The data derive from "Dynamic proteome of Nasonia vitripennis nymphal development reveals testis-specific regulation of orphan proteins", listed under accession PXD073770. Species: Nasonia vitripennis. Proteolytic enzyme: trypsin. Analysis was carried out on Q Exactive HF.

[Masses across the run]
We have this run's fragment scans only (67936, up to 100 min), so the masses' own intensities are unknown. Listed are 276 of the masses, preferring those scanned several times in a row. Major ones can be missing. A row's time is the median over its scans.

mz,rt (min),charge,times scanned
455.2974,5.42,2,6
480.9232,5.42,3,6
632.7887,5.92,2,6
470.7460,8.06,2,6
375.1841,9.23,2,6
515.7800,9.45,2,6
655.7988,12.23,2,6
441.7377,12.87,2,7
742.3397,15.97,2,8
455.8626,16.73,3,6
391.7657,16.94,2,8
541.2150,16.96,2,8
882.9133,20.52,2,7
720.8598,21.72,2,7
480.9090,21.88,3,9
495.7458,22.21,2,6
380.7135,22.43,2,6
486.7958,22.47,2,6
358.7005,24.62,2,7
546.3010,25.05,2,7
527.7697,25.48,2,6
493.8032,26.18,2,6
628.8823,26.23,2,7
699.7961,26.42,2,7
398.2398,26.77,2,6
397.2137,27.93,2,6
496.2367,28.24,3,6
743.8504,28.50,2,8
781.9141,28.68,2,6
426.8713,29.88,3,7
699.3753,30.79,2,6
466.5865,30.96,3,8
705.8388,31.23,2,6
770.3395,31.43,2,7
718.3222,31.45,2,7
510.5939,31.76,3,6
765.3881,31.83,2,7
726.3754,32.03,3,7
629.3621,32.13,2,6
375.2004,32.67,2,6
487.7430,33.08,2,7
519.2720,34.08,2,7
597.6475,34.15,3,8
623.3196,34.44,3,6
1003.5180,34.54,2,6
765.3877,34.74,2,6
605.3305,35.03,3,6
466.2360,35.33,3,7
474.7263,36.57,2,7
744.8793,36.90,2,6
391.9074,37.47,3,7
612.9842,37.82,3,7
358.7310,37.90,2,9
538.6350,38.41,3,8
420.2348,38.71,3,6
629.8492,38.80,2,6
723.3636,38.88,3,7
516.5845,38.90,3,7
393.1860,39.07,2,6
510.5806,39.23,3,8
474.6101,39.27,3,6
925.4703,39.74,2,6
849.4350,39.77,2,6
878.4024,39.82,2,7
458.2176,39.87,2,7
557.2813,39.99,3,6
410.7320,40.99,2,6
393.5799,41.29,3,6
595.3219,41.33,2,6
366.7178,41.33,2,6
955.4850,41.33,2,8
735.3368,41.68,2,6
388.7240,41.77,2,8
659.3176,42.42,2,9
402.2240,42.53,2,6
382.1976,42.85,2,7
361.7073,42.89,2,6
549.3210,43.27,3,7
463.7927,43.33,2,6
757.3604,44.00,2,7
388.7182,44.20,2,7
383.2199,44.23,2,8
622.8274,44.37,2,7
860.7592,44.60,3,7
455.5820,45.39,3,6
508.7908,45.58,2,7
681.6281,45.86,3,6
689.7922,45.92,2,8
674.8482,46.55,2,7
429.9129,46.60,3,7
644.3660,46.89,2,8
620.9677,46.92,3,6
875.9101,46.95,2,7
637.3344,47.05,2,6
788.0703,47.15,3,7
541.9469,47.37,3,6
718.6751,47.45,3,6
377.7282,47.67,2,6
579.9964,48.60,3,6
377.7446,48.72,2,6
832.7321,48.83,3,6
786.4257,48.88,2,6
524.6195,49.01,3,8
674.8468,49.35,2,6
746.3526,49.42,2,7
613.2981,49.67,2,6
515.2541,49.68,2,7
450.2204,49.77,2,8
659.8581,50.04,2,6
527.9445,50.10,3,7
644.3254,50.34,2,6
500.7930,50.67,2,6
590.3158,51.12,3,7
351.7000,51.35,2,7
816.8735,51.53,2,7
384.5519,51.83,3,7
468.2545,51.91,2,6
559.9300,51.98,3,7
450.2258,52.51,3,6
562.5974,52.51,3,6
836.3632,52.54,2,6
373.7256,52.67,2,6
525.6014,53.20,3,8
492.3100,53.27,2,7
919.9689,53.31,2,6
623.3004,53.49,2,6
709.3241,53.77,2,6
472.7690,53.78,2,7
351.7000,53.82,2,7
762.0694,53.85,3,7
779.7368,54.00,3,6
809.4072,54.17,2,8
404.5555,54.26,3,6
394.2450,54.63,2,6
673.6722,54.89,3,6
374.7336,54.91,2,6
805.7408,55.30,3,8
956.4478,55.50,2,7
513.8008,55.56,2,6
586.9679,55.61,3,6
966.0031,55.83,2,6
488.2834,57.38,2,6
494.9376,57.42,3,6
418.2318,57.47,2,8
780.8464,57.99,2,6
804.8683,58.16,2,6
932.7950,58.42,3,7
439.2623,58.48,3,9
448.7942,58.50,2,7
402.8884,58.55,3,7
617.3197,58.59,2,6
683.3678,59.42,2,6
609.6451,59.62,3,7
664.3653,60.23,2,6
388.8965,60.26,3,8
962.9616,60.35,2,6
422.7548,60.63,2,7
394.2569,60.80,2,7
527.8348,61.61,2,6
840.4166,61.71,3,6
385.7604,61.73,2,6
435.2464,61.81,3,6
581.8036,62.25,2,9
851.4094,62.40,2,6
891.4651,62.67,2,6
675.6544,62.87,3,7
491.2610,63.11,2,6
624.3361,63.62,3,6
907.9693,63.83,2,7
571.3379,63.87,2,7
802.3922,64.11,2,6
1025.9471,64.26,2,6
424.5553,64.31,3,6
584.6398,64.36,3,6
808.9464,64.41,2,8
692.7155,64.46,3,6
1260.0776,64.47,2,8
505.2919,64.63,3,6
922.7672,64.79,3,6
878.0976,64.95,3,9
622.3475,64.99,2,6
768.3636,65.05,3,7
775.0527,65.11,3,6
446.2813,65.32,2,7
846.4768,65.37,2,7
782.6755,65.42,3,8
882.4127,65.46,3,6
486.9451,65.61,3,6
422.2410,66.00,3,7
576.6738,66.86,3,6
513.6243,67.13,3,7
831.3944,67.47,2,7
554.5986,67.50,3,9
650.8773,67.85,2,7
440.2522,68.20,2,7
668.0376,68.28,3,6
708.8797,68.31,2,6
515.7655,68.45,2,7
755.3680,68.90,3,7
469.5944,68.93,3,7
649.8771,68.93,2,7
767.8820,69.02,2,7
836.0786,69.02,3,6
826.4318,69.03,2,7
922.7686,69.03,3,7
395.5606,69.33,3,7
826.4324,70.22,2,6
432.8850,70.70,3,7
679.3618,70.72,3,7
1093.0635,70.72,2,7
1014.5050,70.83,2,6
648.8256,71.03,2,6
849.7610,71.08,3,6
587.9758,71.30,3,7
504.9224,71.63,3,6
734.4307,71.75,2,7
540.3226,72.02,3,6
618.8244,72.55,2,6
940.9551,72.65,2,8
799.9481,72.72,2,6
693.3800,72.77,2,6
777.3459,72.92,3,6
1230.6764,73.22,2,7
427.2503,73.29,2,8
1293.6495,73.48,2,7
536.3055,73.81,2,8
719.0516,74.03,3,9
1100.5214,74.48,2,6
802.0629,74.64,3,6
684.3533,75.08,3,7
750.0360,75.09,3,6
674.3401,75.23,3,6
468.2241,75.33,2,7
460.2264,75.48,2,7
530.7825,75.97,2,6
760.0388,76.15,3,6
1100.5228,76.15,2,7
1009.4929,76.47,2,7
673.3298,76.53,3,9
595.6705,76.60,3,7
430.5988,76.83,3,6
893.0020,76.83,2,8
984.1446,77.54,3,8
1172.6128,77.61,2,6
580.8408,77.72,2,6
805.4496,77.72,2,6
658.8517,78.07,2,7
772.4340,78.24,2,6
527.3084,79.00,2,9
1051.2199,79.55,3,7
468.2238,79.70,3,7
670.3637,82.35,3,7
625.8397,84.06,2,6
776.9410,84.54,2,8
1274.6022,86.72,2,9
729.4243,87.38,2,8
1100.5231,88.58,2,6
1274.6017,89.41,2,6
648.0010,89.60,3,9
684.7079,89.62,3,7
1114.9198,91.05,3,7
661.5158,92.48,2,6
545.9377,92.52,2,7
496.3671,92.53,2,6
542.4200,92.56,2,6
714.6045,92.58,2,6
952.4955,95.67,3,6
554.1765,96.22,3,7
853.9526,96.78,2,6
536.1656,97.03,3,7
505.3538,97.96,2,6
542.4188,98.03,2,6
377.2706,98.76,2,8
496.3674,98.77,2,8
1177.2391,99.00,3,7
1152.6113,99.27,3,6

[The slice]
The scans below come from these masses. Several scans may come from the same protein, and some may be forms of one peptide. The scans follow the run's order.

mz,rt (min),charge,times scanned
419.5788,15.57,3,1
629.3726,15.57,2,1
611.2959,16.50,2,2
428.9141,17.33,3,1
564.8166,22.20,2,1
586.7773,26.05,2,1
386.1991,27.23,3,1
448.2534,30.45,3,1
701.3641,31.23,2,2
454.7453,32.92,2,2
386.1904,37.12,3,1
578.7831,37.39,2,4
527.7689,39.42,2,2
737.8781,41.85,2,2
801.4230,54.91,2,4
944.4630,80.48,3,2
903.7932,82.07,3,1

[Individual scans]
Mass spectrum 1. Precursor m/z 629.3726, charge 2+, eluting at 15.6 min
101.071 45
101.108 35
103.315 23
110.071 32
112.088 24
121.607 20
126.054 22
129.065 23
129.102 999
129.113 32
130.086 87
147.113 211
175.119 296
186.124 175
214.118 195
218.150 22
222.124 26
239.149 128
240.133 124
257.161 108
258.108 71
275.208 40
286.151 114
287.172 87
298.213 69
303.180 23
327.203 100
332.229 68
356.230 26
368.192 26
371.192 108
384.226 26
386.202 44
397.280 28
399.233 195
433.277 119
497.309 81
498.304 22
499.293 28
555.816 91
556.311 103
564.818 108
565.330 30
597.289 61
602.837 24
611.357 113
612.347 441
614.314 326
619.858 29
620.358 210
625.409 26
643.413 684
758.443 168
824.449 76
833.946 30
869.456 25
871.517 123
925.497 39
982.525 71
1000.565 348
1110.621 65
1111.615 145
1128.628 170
Ion assignments: 147.113: y1 +K, 275.208: y2 +K, 332.229: y3 +G, 433.277: y4 +T, 643.413: y6 +PI, 758.443: y7 +D, 871.517: y8 +I, 1000.565: y9 +E, 1128.628: y10 +Q, 564.818: y10 2+, 257.161: b2 +KQ, 386.202: b3 +E, 499.293: b4 +I, 614.314: b5 +D, 824.449: b7 +PI, 925.497: b8 +T, 982.525: b9 +G, 1110.621: b10 +K, 555.816: b10 2+, 129.102: y1-H2O, 130.086: y1-NH3, 625.409: y6-H2O, 556.311: y10-NH3 2+, 239.149: b2-H2O, 240.133: b2-NH3, 368.192: b3-H2O, 597.289: b5-NH3, 101.108: a1, 619.858: precursor-H2O 2+, 620.358: precursor-NH3 2+, 186.124: internal GK, 258.108: internal QE, 287.172: internal TGK, 371.192: internal QEI, 497.309: internal PITGK, 101.071: Q immonium
Best hit: KQEIDPITGKK as its M+1 isotope (90%)

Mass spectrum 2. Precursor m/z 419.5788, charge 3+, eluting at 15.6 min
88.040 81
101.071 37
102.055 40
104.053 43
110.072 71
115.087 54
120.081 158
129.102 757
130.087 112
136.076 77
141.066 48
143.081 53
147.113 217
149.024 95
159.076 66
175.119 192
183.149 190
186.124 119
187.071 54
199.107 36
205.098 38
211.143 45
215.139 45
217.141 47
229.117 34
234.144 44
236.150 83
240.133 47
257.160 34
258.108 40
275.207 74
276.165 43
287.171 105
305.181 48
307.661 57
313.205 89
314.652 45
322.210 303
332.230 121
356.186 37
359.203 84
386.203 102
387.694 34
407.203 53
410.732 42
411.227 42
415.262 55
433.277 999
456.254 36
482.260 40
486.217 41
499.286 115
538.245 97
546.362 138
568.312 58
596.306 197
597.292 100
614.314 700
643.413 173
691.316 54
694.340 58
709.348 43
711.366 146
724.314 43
Ion assignments: 147.113: y1 +K, 275.207: y2 +K, 332.230: y3 +G, 433.277: y4 +T, 217.141: y4 2+, 546.362: y5 +I, 643.413: y6 +P, 322.210: y6 2+, 257.160: b2 +KQ, 386.203: b3 +E, 499.286: b4 +I, 614.314: b5 +D, 307.661: b5 2+, 711.366: b6 +P, 356.186: b6 2+, 129.102: y1-H2O, 130.087: y1-NH3, 415.262: y4-H2O, 313.205: y6-H2O 2+, 240.133: b2-NH3, 482.260: b4-NH3, 596.306: b5-H2O, 597.292: b5-NH3, 694.340: b6-NH3, 141.066: internal TG-H2O, 159.076: internal TG, 183.149: internal PI-CO, 186.124: internal GK, 211.143: internal PI, 215.139: internal IT, 229.117: internal ID, 258.108: internal QE, 287.171: internal TGK, 486.217: internal QEID, 88.040: D immonium, 101.071: Q immonium, 102.055: E immonium
Best hit: KQEIDPITGKK (99%)

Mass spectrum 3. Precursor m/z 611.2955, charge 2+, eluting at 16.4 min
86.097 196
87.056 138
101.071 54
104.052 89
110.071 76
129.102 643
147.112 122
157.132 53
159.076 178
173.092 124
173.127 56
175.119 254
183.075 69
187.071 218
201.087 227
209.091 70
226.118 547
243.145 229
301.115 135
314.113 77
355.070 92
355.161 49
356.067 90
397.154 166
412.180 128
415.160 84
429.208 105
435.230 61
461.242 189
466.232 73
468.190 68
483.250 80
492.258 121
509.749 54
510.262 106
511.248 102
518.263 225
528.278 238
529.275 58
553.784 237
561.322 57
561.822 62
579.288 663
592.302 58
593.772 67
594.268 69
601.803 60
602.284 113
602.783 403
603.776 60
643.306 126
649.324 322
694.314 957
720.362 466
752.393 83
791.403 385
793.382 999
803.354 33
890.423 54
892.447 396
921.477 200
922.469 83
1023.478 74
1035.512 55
Ion assignments: 175.119: y1 +R, 435.230: y3 +PY, 492.258: y4 +G, 579.288: y5 +S, 694.314: y6 +D, 793.382: y7 +V, 921.477: y8 +K, 461.242: y8 2+, 1035.512: y9 +N, 518.263: y9 2+, 553.784: y10 2+ +A, 187.071: b2 +DA, 301.115: b3 +N, 429.208: b4 +K, 528.278: b5 +V, 643.306: b6 +D, 509.749: y9-NH3 2+, 412.180: b4-NH3, 510.262: b5-H2O, 511.248: b5-NH3, 159.076: a2, 602.284: precursor-H2O 2+, 602.783: precursor-NH3 2+, 243.145: internal NK, 87.056: N immonium
Best hit: DANKVDSGPYR (99%)

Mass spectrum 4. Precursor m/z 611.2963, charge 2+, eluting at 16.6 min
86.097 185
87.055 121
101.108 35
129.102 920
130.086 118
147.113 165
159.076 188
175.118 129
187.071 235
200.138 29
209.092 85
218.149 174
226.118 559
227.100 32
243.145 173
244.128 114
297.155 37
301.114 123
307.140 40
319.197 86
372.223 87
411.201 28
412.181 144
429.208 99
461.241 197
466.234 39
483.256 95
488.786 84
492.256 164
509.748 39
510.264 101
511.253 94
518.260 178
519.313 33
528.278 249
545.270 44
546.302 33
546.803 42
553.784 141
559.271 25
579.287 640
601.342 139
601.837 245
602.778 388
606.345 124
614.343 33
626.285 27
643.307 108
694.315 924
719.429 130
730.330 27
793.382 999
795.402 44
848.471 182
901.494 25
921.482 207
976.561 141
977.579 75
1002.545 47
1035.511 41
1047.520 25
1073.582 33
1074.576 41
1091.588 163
The same precursor as scan 3 and at about the same time. Shared peaks include scan 3's y5, y6, y7, y8, y8 2+, y9, y9 2+ and y10 2+.
Ion assignments: 175.118: y1 +R, 492.256: y4 +GPY, 579.287: y5 +S, 694.315: y6 +D, 793.382: y7 +V, 921.482: y8 +K, 461.241: y8 2+, 1035.511: y9 +N, 518.260: y9 2+, 553.784: y10 2+ +A, 187.071: b2 +DA, 301.114: b3 +N, 429.208: b4 +K, 528.278: b5 +V, 643.307: b6 +D, 730.330: b7 +S, 509.748: y9-NH3 2+, 545.270: y10-NH3 2+, 411.201: b4-H2O, 412.181: b4-NH3, 510.264: b5-H2O, 511.253: b5-NH3, 626.285: b6-NH3, 159.076: a2, 602.778: precursor-NH3 2+, 243.145: internal NK, 87.055: N immonium, 101.108: K immonium
Best hit: DANKVDSGPYR (99%)
Likely co-fragmented peptide: KDKELSSLTAK, 2+, precursor 610.35. Ions: 147.113: y1, 218.149: y2, 244.128: b2, 319.197: y3, 372.223: b3, 519.313: y5, 606.345: y6, 719.429: y7, 848.471: y8, 901.494: b8, 976.561: y9, 1002.545: b9, 1073.582: b10, 1091.588: y10

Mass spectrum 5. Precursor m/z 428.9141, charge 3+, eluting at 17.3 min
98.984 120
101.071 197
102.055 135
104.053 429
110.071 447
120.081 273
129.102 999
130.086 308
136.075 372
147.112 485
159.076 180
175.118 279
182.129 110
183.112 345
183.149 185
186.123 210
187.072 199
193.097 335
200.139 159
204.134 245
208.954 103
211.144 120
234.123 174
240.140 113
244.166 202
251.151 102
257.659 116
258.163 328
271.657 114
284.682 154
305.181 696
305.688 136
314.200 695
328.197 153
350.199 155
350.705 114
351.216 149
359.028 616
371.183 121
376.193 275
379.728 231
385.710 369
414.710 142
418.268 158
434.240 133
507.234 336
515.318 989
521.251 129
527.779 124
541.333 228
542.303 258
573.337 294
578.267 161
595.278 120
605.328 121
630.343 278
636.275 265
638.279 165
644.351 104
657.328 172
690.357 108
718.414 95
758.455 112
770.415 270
Ion assignments: 147.112: y1 +K, 204.134: y2 +G, 305.181: y3 +T, 418.268: y4 +I, 515.318: y5 +P, 258.163: y5 2+, 630.343: y6 +D, 542.303: b4, 271.657: b4 2+, 328.197: b5 2+ +I, 770.415: b6 +D, 385.710: b6 2+, 434.240: b7 2+ +P, 129.102: y1-H2O, 130.086: y1-NH3, 186.123: y2-H2O, 101.071: Q immonium, 102.055: E immonium
Best hit: RKQEIDPITGK (99%)

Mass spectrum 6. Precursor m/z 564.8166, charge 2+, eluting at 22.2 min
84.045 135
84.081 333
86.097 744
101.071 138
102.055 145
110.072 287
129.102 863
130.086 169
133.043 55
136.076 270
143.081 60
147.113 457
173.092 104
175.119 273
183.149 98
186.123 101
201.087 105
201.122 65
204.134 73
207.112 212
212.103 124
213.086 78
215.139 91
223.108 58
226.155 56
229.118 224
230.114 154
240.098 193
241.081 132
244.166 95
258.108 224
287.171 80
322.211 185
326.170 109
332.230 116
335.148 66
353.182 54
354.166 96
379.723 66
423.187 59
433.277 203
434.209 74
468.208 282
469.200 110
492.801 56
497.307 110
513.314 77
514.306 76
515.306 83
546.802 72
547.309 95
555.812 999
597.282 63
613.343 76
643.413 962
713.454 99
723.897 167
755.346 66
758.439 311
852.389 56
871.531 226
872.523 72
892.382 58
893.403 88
Relative to scan 2, this peptide measures about 128.10 Da lighter. The peaks in common include scan 2's y1, y3, y4, y6 and y6 2+. Shifted by that mass: scan 2's b3 to 258.108 (b2 here).
Ion assignments: 147.113: y1 +K, 332.230: y3 +GK, 433.277: y4 +T, 643.413: y6 +PI, 322.211: y6 2+, 758.439: y7 +D, 379.723: y7 2+, 871.531: y8 +I, 258.108: b2 +QE, 129.102: y1-H2O, 130.086: y1-NH3, 240.098: b2-H2O, 241.081: b2-NH3, 353.182: b3-H2O, 354.166: b3-NH3, 468.208: b4-H2O, 101.071: a1, 230.114: a2, 555.812: precursor-H2O 2+, 186.123: internal GK, 201.122: internal ID-CO, 213.086: internal DP, 215.139: internal IT, 229.118: internal ID, 287.171: internal TGK, 326.170: internal IDP, 497.307: internal PITGK, 84.045: E-H2O immonium, 84.081: K-NH3 immonium, 86.097: L/I immonium, 102.055: E immonium
Best hit: QEIDPITGKK (99%)

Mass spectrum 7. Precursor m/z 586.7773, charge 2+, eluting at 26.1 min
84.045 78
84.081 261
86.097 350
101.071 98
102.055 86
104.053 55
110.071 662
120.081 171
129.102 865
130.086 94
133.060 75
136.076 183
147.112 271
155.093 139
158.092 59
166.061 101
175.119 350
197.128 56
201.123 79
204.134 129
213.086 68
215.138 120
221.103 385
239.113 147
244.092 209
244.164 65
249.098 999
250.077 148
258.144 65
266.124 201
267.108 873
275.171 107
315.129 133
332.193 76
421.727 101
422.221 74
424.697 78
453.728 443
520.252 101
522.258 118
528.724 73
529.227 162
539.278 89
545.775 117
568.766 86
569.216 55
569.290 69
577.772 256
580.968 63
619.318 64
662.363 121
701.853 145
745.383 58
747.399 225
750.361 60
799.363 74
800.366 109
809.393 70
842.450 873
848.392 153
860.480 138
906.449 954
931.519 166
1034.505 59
Ion assignments: 175.119: y1 +R, 662.363: y5, 809.393: y6 +M(ox), 906.449: y7 +P, 453.728: y7 2+, 522.258: y8 2+ +H, 267.108: b2 +EH, 158.092: y1-NH3, 842.450: y7-CH4SO, 421.727: y7-CH4SO 2+, 249.098: b2-H2O, 102.055: a1, 239.113: a2, 577.772: precursor-H2O 2+, 84.045: E-H2O immonium, 86.097: L/I immonium, 104.053: M immonium, 110.071: H immonium
Best hit: EHPM(ox)STWIR (99%)

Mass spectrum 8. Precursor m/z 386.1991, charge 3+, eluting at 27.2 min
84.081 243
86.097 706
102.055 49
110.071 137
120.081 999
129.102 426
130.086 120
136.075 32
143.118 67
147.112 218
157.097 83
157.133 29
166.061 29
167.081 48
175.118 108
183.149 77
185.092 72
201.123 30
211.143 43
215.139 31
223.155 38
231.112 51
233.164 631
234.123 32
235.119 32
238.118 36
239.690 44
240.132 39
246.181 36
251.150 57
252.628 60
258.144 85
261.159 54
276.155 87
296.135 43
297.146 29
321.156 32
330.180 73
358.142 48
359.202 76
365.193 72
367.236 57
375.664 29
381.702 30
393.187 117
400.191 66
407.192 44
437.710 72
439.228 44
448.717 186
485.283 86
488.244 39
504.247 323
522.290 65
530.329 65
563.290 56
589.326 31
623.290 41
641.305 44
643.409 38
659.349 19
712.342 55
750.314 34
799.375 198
Ion assignments: 147.112: y1 +K, 276.155: y2 +E, 407.192: y3 +M, 504.247: y4 +P, 252.628: y4 2+, 641.305: y5 +H, 321.156: y5 2+, 712.342: y6 +A, 799.375: y7 +S, 400.191: y7 2+, 448.717: y8 2+ +P, 261.159: b2 +FI, 129.102: y1-H2O, 130.086: y1-NH3, 258.144: y2-H2O, 623.290: y5-H2O, 233.164: a2, 157.097: internal PS-CO, 167.081: internal PS-H2O, 183.149: internal IP-CO, 185.092: internal PS, 211.143: internal IP, 235.119: internal HP, 296.135: internal SAH, 358.142: internal PME, 393.187: internal PSAH, 84.081: K-NH3 immonium, 86.097: L/I immonium, 102.055: E immonium, 110.071: H immonium, 120.081: F immonium
Best hit: FIPSAHPMEK (99%)

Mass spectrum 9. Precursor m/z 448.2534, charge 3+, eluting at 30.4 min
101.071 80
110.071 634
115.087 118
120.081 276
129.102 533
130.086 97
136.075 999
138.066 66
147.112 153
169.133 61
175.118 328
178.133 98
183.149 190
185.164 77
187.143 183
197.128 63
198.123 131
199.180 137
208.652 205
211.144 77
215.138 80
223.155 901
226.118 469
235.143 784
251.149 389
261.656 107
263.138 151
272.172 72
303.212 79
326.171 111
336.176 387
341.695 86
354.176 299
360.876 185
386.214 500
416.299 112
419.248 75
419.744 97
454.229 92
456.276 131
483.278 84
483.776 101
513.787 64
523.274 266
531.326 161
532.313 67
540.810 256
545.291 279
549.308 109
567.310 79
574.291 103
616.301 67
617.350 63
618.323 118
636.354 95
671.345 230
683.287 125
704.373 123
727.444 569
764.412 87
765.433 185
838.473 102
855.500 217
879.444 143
Ion assignments: 175.118: y1 +R, 303.212: y2 +K, 416.299: y3 +I, 208.652: y3 2+, 531.326: y4 +D, 727.444: y6 +PV, 855.500: y7 +Q, 540.810: y9 2+ +PQ, 360.876: y9 3+, 263.138: b2 +YV, 616.301: b5 +PQQ, 838.473: y7-NH3, 419.248: y7-H2O 2+, 419.744: y7-NH3 2+, 483.278: y8-H2O 2+, 483.776: y8-NH3 2+, 235.143: a2, 354.176: internal PQQ, 101.071: Q immonium, 136.075: Y immonium
Best hit: YVPQQPVDIKR (99%)

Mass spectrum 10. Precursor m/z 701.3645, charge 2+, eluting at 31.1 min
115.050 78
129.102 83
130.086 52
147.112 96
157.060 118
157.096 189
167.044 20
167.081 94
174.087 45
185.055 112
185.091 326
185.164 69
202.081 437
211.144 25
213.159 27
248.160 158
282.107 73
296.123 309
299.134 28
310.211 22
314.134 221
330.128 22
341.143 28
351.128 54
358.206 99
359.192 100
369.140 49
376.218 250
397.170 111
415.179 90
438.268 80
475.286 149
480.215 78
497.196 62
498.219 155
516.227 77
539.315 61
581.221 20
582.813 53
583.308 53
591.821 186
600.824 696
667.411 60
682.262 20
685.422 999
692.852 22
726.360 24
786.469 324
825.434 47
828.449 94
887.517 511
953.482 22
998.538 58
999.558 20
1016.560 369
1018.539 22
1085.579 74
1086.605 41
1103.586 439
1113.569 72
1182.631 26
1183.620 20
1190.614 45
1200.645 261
Ion assignments: 147.112: y1 +K, 248.160: y2 +T, 376.218: y3 +Q, 475.286: y4 +V, 685.422: y6 +PL, 786.469: y7 +T, 887.517: y8 +T, 1016.560: y9 +E, 1103.586: y10 +S, 1200.645: y11 +P, 600.824: y11 2+, 202.081: b2 +SN, 299.134: b3 +P, 129.102: y1-H2O, 130.086: y1-NH3, 358.206: y3-H2O, 359.192: y3-NH3, 667.411: y6-H2O, 998.538: y9-H2O, 1085.579: y10-H2O, 1182.631: y11-H2O, 1183.620: y11-NH3, 591.821: y11-H2O 2+, 185.055: b2-NH3, 282.107: b3-NH3, 369.140: b4-NH3, 497.196: b5-H2O, 174.087: a2, 692.852: precursor-NH3 2+, 157.096: internal PS-CO, 167.081: internal PS-H2O, 185.091: internal PS, 185.164: internal LV-CO, 211.144: internal PL, 213.159: internal LV, 296.123: internal PSE-H2O, 310.211: internal PLV, 314.134: internal PSE, 415.179: internal PSET, 438.268: internal PLVQ, 516.227: internal PSETT, 539.315: internal PLVQT
Best hit: SNPSETTPLVQTK (99%)

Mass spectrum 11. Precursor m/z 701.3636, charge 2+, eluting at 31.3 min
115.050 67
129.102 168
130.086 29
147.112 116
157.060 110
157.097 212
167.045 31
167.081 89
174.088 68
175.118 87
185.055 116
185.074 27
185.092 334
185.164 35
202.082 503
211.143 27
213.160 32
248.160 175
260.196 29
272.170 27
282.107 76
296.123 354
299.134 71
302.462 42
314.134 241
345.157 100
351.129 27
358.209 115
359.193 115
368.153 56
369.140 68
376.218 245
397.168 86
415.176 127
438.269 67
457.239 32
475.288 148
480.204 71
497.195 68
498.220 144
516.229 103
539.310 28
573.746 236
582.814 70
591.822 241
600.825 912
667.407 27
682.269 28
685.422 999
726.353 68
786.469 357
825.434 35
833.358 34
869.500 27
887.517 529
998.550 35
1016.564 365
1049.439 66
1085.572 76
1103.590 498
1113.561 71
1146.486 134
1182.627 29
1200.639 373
Same precursor as scan 10 and at about the same time. Recurring here: scan 10's y4, y6, y7, y8, y9, y10, y11 and y11 2+.
Ion assignments: 147.112: y1 +K, 248.160: y2 +T, 376.218: y3 +Q, 475.288: y4 +V, 685.422: y6 +PL, 786.469: y7 +T, 887.517: y8 +T, 1016.564: y9 +E, 1103.590: y10 +S, 1200.639: y11 +P, 600.825: y11 2+, 202.082: b2 +SN, 299.134: b3 +P, 129.102: y1-H2O, 130.086: y1-NH3, 358.209: y3-H2O, 359.193: y3-NH3, 667.407: y6-H2O, 869.500: y8-H2O, 998.550: y9-H2O, 1085.572: y10-H2O, 1182.627: y11-H2O, 591.822: y11-H2O 2+, 185.055: b2-NH3, 282.107: b3-NH3, 368.153: b4-H2O, 369.140: b4-NH3, 497.195: b5-H2O, 174.088: a2, 157.097: internal PS-CO, 167.081: internal PS-H2O, 185.092: internal PS, 185.164: internal LV-CO, 211.143: internal PL, 213.160: internal LV, 296.123: internal PSE-H2O, 314.134: internal PSE, 438.269: internal PLVQ, 516.229: internal PSETT
Best hit: SNPSETTPLVQTK (99%)

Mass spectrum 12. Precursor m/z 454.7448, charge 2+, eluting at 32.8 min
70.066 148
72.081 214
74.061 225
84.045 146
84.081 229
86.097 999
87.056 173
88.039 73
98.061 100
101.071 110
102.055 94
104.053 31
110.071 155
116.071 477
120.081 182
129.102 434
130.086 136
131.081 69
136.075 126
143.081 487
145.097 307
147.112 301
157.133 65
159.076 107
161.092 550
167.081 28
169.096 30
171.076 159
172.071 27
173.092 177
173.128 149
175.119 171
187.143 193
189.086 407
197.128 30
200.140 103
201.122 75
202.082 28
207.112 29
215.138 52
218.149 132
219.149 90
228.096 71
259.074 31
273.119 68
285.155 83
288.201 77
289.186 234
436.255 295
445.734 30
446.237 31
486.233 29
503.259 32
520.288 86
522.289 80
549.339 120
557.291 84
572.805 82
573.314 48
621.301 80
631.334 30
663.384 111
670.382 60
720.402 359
Ion assignments: 147.112: y1 +K, 218.149: y2 +A, 289.186: y3 +A, 436.255: y4 +F, 549.339: y5 +I, 663.384: y6 +N, 720.402: y7 +G, 189.086: b2 +ST, 129.102: y1-H2O, 130.086: y1-NH3, 200.140: y2-H2O, 201.122: y2-NH3, 171.076: b2-H2O, 228.096: b3-H2O, 161.092: a2, 445.734: precursor-H2O 2+, 131.081: internal TG-CO, 143.081: internal AA, 159.076: internal TG, 172.071: internal GN, 273.119: internal TGN, 285.155: internal GNI, 446.237: internal NIFA, 74.061: T immonium, 84.081: K-NH3 immonium, 86.097: L/I immonium, 87.056: N immonium, 120.081: F immonium
Best hit: STGNIFAAK (99%)

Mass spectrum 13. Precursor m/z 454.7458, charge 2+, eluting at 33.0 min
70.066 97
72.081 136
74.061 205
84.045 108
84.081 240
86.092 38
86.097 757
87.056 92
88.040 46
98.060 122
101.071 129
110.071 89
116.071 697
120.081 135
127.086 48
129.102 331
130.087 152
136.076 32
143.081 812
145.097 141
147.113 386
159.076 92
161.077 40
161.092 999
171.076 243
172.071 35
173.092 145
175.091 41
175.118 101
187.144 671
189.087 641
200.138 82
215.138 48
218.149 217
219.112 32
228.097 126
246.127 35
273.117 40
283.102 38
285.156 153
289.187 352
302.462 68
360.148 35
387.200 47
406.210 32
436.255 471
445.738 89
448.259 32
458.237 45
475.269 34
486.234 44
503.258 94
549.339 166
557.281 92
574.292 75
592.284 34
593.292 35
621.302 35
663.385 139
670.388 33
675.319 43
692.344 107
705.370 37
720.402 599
Same precursor as scan 12 and at about the same time. Shared peaks include that scan's b2, y1, y2, y3, y4, y5, y6 and y7.
Ion assignments: 147.113: y1 +K, 218.149: y2 +A, 289.187: y3 +A, 436.255: y4 +F, 549.339: y5 +I, 663.385: y6 +N, 720.402: y7 +G, 189.087: b2 +ST, 360.148: b4 +GN, 129.102: y1-H2O, 130.087: y1-NH3, 200.138: y2-H2O, 171.076: b2-H2O, 228.097: b3-H2O, 161.092: a2, 445.738: precursor-H2O 2+, 143.081: internal AA, 159.076: internal TG, 172.071: internal GN, 219.112: internal FA, 273.117: internal TGN, 285.156: internal GNI, 74.061: T immonium, 84.081: K-NH3 immonium, 86.097: L/I immonium, 87.056: N immonium, 120.081: F immonium
Best hit: STGNIFAAK (99%)

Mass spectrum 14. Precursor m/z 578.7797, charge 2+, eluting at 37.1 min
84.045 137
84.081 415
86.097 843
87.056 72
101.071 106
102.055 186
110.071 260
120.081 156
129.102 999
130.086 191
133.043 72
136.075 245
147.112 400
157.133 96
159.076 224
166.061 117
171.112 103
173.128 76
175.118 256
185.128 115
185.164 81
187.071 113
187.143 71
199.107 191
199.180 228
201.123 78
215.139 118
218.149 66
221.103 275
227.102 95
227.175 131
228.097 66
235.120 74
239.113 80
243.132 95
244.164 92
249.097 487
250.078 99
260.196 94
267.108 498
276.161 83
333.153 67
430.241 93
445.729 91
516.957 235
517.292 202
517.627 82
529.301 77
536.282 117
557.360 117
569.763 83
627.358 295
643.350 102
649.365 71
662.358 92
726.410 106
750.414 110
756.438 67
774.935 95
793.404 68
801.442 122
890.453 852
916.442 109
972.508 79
Against scan 7, the neutral mass is about 16.00 Da lighter. The peaks in common include that scan's b2, y1 and y5. Shifted by that mass, divided by the ion's charge: scan 7's y6 to 793.404, y7 to 890.453, y7 2+ to 445.729.
Ion assignments: 175.118: y1 +R, 662.358: y5, 793.404: y6 +M, 890.453: y7 +P, 445.729: y7 2+, 267.108: b2 +EH, 249.097: b2-H2O, 102.055: a1, 239.113: a2, 84.045: E-H2O immonium, 86.097: L/I immonium, 110.071: H immonium
Best hit: EHPMSTWIR (95%)

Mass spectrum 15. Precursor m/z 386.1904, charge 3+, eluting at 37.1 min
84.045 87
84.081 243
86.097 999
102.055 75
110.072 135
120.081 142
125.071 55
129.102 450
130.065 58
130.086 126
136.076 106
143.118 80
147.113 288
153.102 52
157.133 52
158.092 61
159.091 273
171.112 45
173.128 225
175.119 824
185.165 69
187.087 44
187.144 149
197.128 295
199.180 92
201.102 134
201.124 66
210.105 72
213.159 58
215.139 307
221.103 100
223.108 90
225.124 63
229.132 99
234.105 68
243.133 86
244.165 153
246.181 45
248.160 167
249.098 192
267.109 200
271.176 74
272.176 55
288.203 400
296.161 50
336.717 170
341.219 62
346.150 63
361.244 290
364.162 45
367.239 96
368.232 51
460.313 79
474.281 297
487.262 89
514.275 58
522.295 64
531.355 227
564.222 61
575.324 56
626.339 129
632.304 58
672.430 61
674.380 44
Ion assignments: 175.119: y1 +R, 288.203: y2 +I, 474.281: y3 +W, 575.324: y4 +T, 267.109: b2 +EH, 364.162: b3 +P, 158.092: y1-NH3, 271.176: y2-NH3, 229.132: y3-NH3 2+, 249.098: b2-H2O, 346.150: b3-H2O, 564.222: b5-H2O, 102.055: a1, 84.045: E-H2O immonium, 86.097: L/I immonium, 110.072: H immonium, 159.091: W immonium
Best hit: EHPMSTWIR (99%)

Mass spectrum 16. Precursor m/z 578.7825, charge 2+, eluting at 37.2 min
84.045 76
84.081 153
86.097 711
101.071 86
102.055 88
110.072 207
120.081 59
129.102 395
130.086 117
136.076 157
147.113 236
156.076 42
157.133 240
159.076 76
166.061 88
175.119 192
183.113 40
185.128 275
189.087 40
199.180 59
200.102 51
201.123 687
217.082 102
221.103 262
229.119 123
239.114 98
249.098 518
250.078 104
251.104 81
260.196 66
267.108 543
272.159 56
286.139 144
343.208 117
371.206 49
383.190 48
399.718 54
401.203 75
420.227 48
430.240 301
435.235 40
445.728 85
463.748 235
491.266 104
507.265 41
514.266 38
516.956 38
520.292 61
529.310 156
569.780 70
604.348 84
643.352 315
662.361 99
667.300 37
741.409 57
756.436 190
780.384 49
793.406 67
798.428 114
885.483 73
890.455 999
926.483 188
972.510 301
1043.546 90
Same precursor as scan 14 and at about the same time. Recurring here: that scan's b2, y1, y5, y6, y7 and y7 2+.
Ion assignments: 175.119: y1 +R, 662.361: y5, 793.406: y6 +M, 890.455: y7 +P, 445.728: y7 2+, 514.266: y8 2+ +H, 267.108: b2 +EH, 249.098: b2-H2O, 102.055: a1, 239.114: a2, 569.780: precursor-H2O 2+, 84.045: E-H2O immonium, 86.097: L/I immonium, 110.072: H immonium
Best hit: EHPMSTWIR (98%)
Likely co-fragmented peptide: DIGAGHLAC(cam)IK, 2+, precursor 577.80. Ions: 147.113: y1, 229.119: b2, 260.196: y2, 286.139: b3, 420.227: y3, 491.266: y4, 604.348: y5, 741.409: y6, 798.428: y7, 926.483: y9

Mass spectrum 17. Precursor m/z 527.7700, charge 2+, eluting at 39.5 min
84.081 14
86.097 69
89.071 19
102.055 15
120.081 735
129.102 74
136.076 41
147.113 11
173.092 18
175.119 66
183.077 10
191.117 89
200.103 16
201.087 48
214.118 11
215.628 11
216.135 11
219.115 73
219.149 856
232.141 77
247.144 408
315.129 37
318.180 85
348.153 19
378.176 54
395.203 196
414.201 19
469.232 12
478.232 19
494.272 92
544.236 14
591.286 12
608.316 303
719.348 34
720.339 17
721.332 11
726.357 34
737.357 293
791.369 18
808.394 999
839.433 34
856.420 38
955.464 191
Ion assignments: 175.119: y1 +R, 232.141: y2 +G, 395.203: y3 +Y, 494.272: y4 +V, 608.316: y5 +N, 737.357: y6 +E, 808.394: y7 +A, 955.464: y8 +F, 478.232: y8 2+, 247.144: b2 +VF, 318.180: b3 +A, 378.176: y3-NH3, 591.286: y5-NH3, 719.348: y6-H2O, 791.369: y7-NH3, 469.232: y8-H2O 2+, 544.236: b5-NH3, 219.149: a2, 173.092: internal AE-CO, 183.077: internal AE-H2O, 191.117: internal FA-CO, 201.087: internal AE, 214.118: internal NV, 219.115: internal FA, 315.129: internal AEN, 348.153: internal FAE, 414.201: internal AENV, 102.055: E immonium, 120.081: F immonium, 136.076: Y immonium
Best hit: VFAENVYGR (99%)

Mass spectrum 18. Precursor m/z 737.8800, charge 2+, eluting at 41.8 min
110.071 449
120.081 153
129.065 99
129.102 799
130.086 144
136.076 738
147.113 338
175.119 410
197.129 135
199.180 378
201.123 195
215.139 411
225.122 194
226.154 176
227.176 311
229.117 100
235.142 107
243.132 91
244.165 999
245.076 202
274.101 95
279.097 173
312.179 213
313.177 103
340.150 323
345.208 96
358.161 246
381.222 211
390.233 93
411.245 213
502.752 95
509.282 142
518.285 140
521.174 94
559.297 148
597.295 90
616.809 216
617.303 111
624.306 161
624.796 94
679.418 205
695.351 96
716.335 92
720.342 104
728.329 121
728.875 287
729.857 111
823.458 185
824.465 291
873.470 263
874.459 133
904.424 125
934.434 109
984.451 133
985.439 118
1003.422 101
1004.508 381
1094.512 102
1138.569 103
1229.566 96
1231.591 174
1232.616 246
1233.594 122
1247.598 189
Ion assignments: 147.113: y1 +K, 244.165: y2 +P, 381.222: y3 +H, 518.285: y4 +H, 873.470: y7 +NQL, 1004.508: y8 +M, 502.752: y8 2+, 559.297: y9 2+ +I, 1232.616: y10 +D, 616.809: y10 2+, 243.132: b2 +EI, 358.161: b3 +D, 716.335: b6 +IMN, 1094.512: b9 +QLH, 1231.591: b10 +H, 129.102: y1-H2O, 130.086: y1-NH3, 226.154: y2-H2O, 225.122: b2-H2O, 340.150: b3-H2O, 215.139: a2, 728.875: precursor-H2O 2+, 201.123: internal ID-CO, 229.117: internal ID, 110.071: H immonium
Best hit: EIDIMNQLHHPK (99%)

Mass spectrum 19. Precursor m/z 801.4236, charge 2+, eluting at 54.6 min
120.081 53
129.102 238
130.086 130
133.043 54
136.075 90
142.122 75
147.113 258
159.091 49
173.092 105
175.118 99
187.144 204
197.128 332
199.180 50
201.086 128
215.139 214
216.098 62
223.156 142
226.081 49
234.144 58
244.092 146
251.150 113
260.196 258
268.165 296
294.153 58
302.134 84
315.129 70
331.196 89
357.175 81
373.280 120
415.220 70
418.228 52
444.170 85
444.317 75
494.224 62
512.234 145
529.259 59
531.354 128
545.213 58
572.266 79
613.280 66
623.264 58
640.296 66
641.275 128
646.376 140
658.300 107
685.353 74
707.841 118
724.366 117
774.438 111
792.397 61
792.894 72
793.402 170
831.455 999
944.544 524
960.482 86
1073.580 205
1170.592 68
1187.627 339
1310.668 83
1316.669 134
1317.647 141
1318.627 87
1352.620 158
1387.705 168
Ion assignments: 147.113: y1 +K, 260.196: y2 +I, 373.280: y3 +I, 444.317: y4 +A, 531.354: y5 +S, 646.376: y6 +D, 774.438: y7 +Q, 831.455: y8 +G, 944.544: y9 +L, 1073.580: y10 +E, 1187.627: y11 +N, 1316.669: y12 +E, 1387.705: y13 +A, 215.139: b2 +LT, 415.220: b4 +AE, 529.259: b5 +N, 658.300: b6 +E, 129.102: y1-H2O, 130.086: y1-NH3, 1170.592: y11-NH3, 685.353: y13-H2O 2+, 197.128: b2-H2O, 268.165: b3-H2O, 512.234: b5-NH3, 640.296: b6-H2O, 641.275: b6-NH3, 187.144: a2, 173.092: internal TA, 201.086: internal AE, 216.098: internal EN-CO, 226.081: internal EN-H2O, 244.092: internal EN, 302.134: internal TAE, 315.129: internal AEN, 357.175: internal NEL, 444.170: internal AENE
Best hit: LTAENELGQDSAIIK (99%)

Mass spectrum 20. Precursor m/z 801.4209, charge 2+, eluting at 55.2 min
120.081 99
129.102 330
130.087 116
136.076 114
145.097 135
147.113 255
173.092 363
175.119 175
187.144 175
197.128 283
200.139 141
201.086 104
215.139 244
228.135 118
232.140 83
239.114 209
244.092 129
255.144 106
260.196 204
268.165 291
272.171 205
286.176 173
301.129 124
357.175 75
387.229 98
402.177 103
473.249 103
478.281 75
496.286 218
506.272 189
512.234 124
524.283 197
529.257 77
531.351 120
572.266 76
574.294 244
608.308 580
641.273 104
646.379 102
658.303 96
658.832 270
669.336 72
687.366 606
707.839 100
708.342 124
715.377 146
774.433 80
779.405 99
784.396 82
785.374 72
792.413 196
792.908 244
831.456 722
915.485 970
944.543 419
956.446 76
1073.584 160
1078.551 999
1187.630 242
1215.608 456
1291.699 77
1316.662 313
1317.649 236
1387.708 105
The same precursor as scan 19. The peaks in common include that scan's y6, y7, y8, y9, y10, y11, y12 and y13.
Ion assignments: 147.113: y1 +K, 260.196: y2 +I, 531.351: y5 +SAI, 646.379: y6 +D, 774.433: y7 +Q, 831.456: y8 +G, 944.543: y9 +L, 1073.584: y10 +E, 1187.630: y11 +N, 1316.662: y12 +E, 658.832: y12 2+, 1387.708: y13 +A, 215.139: b2 +LT, 286.176: b3 +A, 529.257: b5 +EN, 658.303: b6 +E, 129.102: y1-H2O, 130.087: y1-NH3, 197.128: b2-H2O, 268.165: b3-H2O, 512.234: b5-NH3, 641.273: b6-NH3, 187.144: a2, 792.413: precursor-H2O 2+, 792.908: precursor-NH3 2+, 357.175: internal NEL
Best hit: LTAENELGQDSAIIK (99%)

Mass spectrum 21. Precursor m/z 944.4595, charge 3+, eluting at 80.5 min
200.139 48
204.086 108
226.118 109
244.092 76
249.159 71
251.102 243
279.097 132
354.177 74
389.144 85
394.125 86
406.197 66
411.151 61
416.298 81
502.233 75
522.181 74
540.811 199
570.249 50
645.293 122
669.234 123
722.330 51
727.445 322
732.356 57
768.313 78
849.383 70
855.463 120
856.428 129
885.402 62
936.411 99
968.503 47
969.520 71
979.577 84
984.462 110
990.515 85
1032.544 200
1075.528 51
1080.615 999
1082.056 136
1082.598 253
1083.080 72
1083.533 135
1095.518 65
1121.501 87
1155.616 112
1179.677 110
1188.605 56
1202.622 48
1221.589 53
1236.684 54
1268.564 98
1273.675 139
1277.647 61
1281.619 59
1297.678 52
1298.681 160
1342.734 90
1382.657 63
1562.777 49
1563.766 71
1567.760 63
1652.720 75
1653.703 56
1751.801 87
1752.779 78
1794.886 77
Against scan 9, this peptide measures about 1488.62 Da heavier. Shared peaks include that scan's y3, y6 and y9 2+.
Ion assignments: 416.298: y3 +IKR, 727.445: y6 +PVD, 1080.615: y9 +PQQ, 540.811: y9 2+, 1179.677: y10 +V, 1342.734: y11 +Y, 1032.544: y17 2+, 1082.056: y18 2+ +V, 1155.616: y19 2+ +F, 279.097: b2 +DY, 394.125: b3 +D, 522.181: b4 +Q, 768.313: b6 +FV, 1652.720: b13, 1751.801: b14 +V, 200.139: y3-NH3 2+, 251.102: a2, 226.118: internal PQ, 244.092: internal DQ, 354.177: internal PQQ
Best hit: DYDQFVSDIYDKYVPQQPVDIKR (90%)

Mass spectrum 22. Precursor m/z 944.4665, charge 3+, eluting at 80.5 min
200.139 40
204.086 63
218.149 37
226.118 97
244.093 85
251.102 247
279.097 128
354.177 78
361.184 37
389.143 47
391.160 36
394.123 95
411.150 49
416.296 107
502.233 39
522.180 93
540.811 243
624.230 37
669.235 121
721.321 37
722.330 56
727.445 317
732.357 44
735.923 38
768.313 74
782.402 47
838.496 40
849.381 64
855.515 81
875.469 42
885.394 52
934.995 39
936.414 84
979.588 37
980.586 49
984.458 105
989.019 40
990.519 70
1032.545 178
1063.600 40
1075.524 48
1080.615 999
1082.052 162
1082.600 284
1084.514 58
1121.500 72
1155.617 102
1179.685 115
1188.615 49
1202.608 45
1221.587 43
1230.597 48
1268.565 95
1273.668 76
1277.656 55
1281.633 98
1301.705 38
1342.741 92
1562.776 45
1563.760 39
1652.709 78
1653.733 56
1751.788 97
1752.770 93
Same precursor as scan 21 and at about the same time. Shared peaks include that scan's y3, y6, y9, y9 2+, y10, y11, y17 2+ and y19 2+.
Ion assignments: 416.296: y3 +IKR, 727.445: y6 +PVD, 855.515: y7 +Q, 1080.615: y9 +PQ, 540.811: y9 2+, 1179.685: y10 +V, 1342.741: y11 +Y, 735.923: y12 2+ +K, 989.019: y16 2+, 1032.545: y17 2+ +S, 1155.617: y19 2+ +FV, 279.097: b2 +DY, 394.123: b3 +D, 522.180: b4 +Q, 768.313: b6 +FV, 1652.709: b13, 1751.788: b14 +V, 200.139: y3-NH3 2+, 1063.600: y9-NH3, 251.102: a2, 226.118: internal PQ, 244.093: internal DQ, 354.177: internal PQQ, 391.160: internal DQF
Best hit: DYDQFVSDIYDKYVPQQPVDIKR (99%)

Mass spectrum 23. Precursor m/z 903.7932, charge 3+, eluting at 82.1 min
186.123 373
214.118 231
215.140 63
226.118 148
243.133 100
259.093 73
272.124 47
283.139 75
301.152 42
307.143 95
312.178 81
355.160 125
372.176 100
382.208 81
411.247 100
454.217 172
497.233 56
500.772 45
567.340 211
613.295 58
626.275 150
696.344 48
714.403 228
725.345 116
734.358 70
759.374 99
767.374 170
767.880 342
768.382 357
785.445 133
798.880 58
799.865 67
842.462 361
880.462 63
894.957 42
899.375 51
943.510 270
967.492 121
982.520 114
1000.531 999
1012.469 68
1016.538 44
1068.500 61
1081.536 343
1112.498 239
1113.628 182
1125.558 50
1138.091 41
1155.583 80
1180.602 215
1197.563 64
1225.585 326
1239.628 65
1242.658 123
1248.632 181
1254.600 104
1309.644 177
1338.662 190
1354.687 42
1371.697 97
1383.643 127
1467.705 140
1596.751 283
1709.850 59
Ion assignments: 312.178: y2 +HR, 411.247: y3 +V, 567.340: y5 +GV, 714.403: y6 +F, 785.445: y7 +A, 842.462: y8 +G, 943.510: y9 +T, 1000.531: y10 +G, 500.772: y10 2+, 1113.628: y11 +I, 1242.658: y12 +E, 1371.697: y13 +E, 1016.538: y18 2+, 1155.583: y20 2+ +YD, 1248.632: y22 2+ +SV, 214.118: b2 +NV, 301.152: b3 +S, 1112.498: b9, 1225.585: b10 +I, 613.295: b10 2+, 1338.662: b11 +L, 1467.705: b12 +E, 734.358: b12 2+, 1596.751: b13 +E, 798.880: b13 2+, 1709.850: b14 +I, 982.520: y10-H2O, 1354.687: y13-NH3, 1239.628: y22-H2O 2+, 283.139: b3-H2O, 382.208: b4-H2O, 725.345: b12-H2O 2+, 186.123: a2, 215.140: internal LE-CO, 243.133: internal LE, 259.093: internal EE, 372.176: internal LEE
Best hit: NVSVYDRYDILEEIGTGAFGVVHR (99%)

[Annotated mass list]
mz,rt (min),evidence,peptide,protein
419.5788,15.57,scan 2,KQEIDPITGKK,non-specific serine/threonine protein kinase (A0A7M7T6N7)
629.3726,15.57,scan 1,KQEIDPITGKK as its M+1 isotope,non-specific serine/threonine protein kinase (A0A7M7T6N7)
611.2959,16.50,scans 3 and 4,DANKVDSGPYR,non-specific serine/threonine protein kinase (A0A7M7T6N7)
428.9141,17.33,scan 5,RKQEIDPITGK,non-specific serine/threonine protein kinase (A0A7M7T6N7)
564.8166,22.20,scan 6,QEIDPITGKK,non-specific serine/threonine protein kinase (A0A7M7T6N7)
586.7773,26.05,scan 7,EHPM(ox)STWIR,non-specific serine/threonine protein kinase (A0A7M7T6N7)
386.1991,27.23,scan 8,FIPSAHPMEK,non-specific serine/threonine protein kinase (A0A7M7T6N7)
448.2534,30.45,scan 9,YVPQQPVDIKR,non-specific serine/threonine protein kinase (A0A7M7T6N7)
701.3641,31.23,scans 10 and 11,SNPSETTPLVQTK,non-specific serine/threonine protein kinase (A0A7M7T6N7)
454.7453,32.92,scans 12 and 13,STGNIFAAK,non-specific serine/threonine protein kinase (A0A7M7T6N7)
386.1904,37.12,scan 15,EHPMSTWIR,non-specific serine/threonine protein kinase (A0A7M7T6N7)
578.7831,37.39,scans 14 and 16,EHPMSTWIR,non-specific serine/threonine protein kinase (A0A7M7T6N7)
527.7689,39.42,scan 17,VFAENVYGR,non-specific serine/threonine protein kinase (A0A7M7T6N7)
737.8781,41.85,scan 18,EIDIMNQLHHPK,non-specific serine/threonine protein kinase (A0A7M7T6N7)
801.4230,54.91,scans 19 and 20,LTAENELGQDSAIIK,non-specific serine/threonine protein kinase (A0A7M7T6N7)
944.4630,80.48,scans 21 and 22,DYDQFVSDIYDKYVPQQPVDIKR,non-specific serine/threonine protein kinase (A0A7M7T6N7)
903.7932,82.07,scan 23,NVSVYDRYDILEEIGTGAFGVVHR,non-specific serine/threonine protein kinase (A0A7M7T6N7)

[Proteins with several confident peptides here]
- Scans 1, 2, 3, 4, 5, 6, 7, 8, 9, 10, 11, 12, 13, 14, 15, 16, 17, 18, 19, 20, 21, 22 and 23: 14 peptides of non-specific serine/threonine protein kinase (A0A7M7T6N7). These scans cover residues 8267-8292, 8339-8347, 8371-8392, 8404-8415, 8426-8472, 8477-8495 and 8501-8512 of its 9453 residues.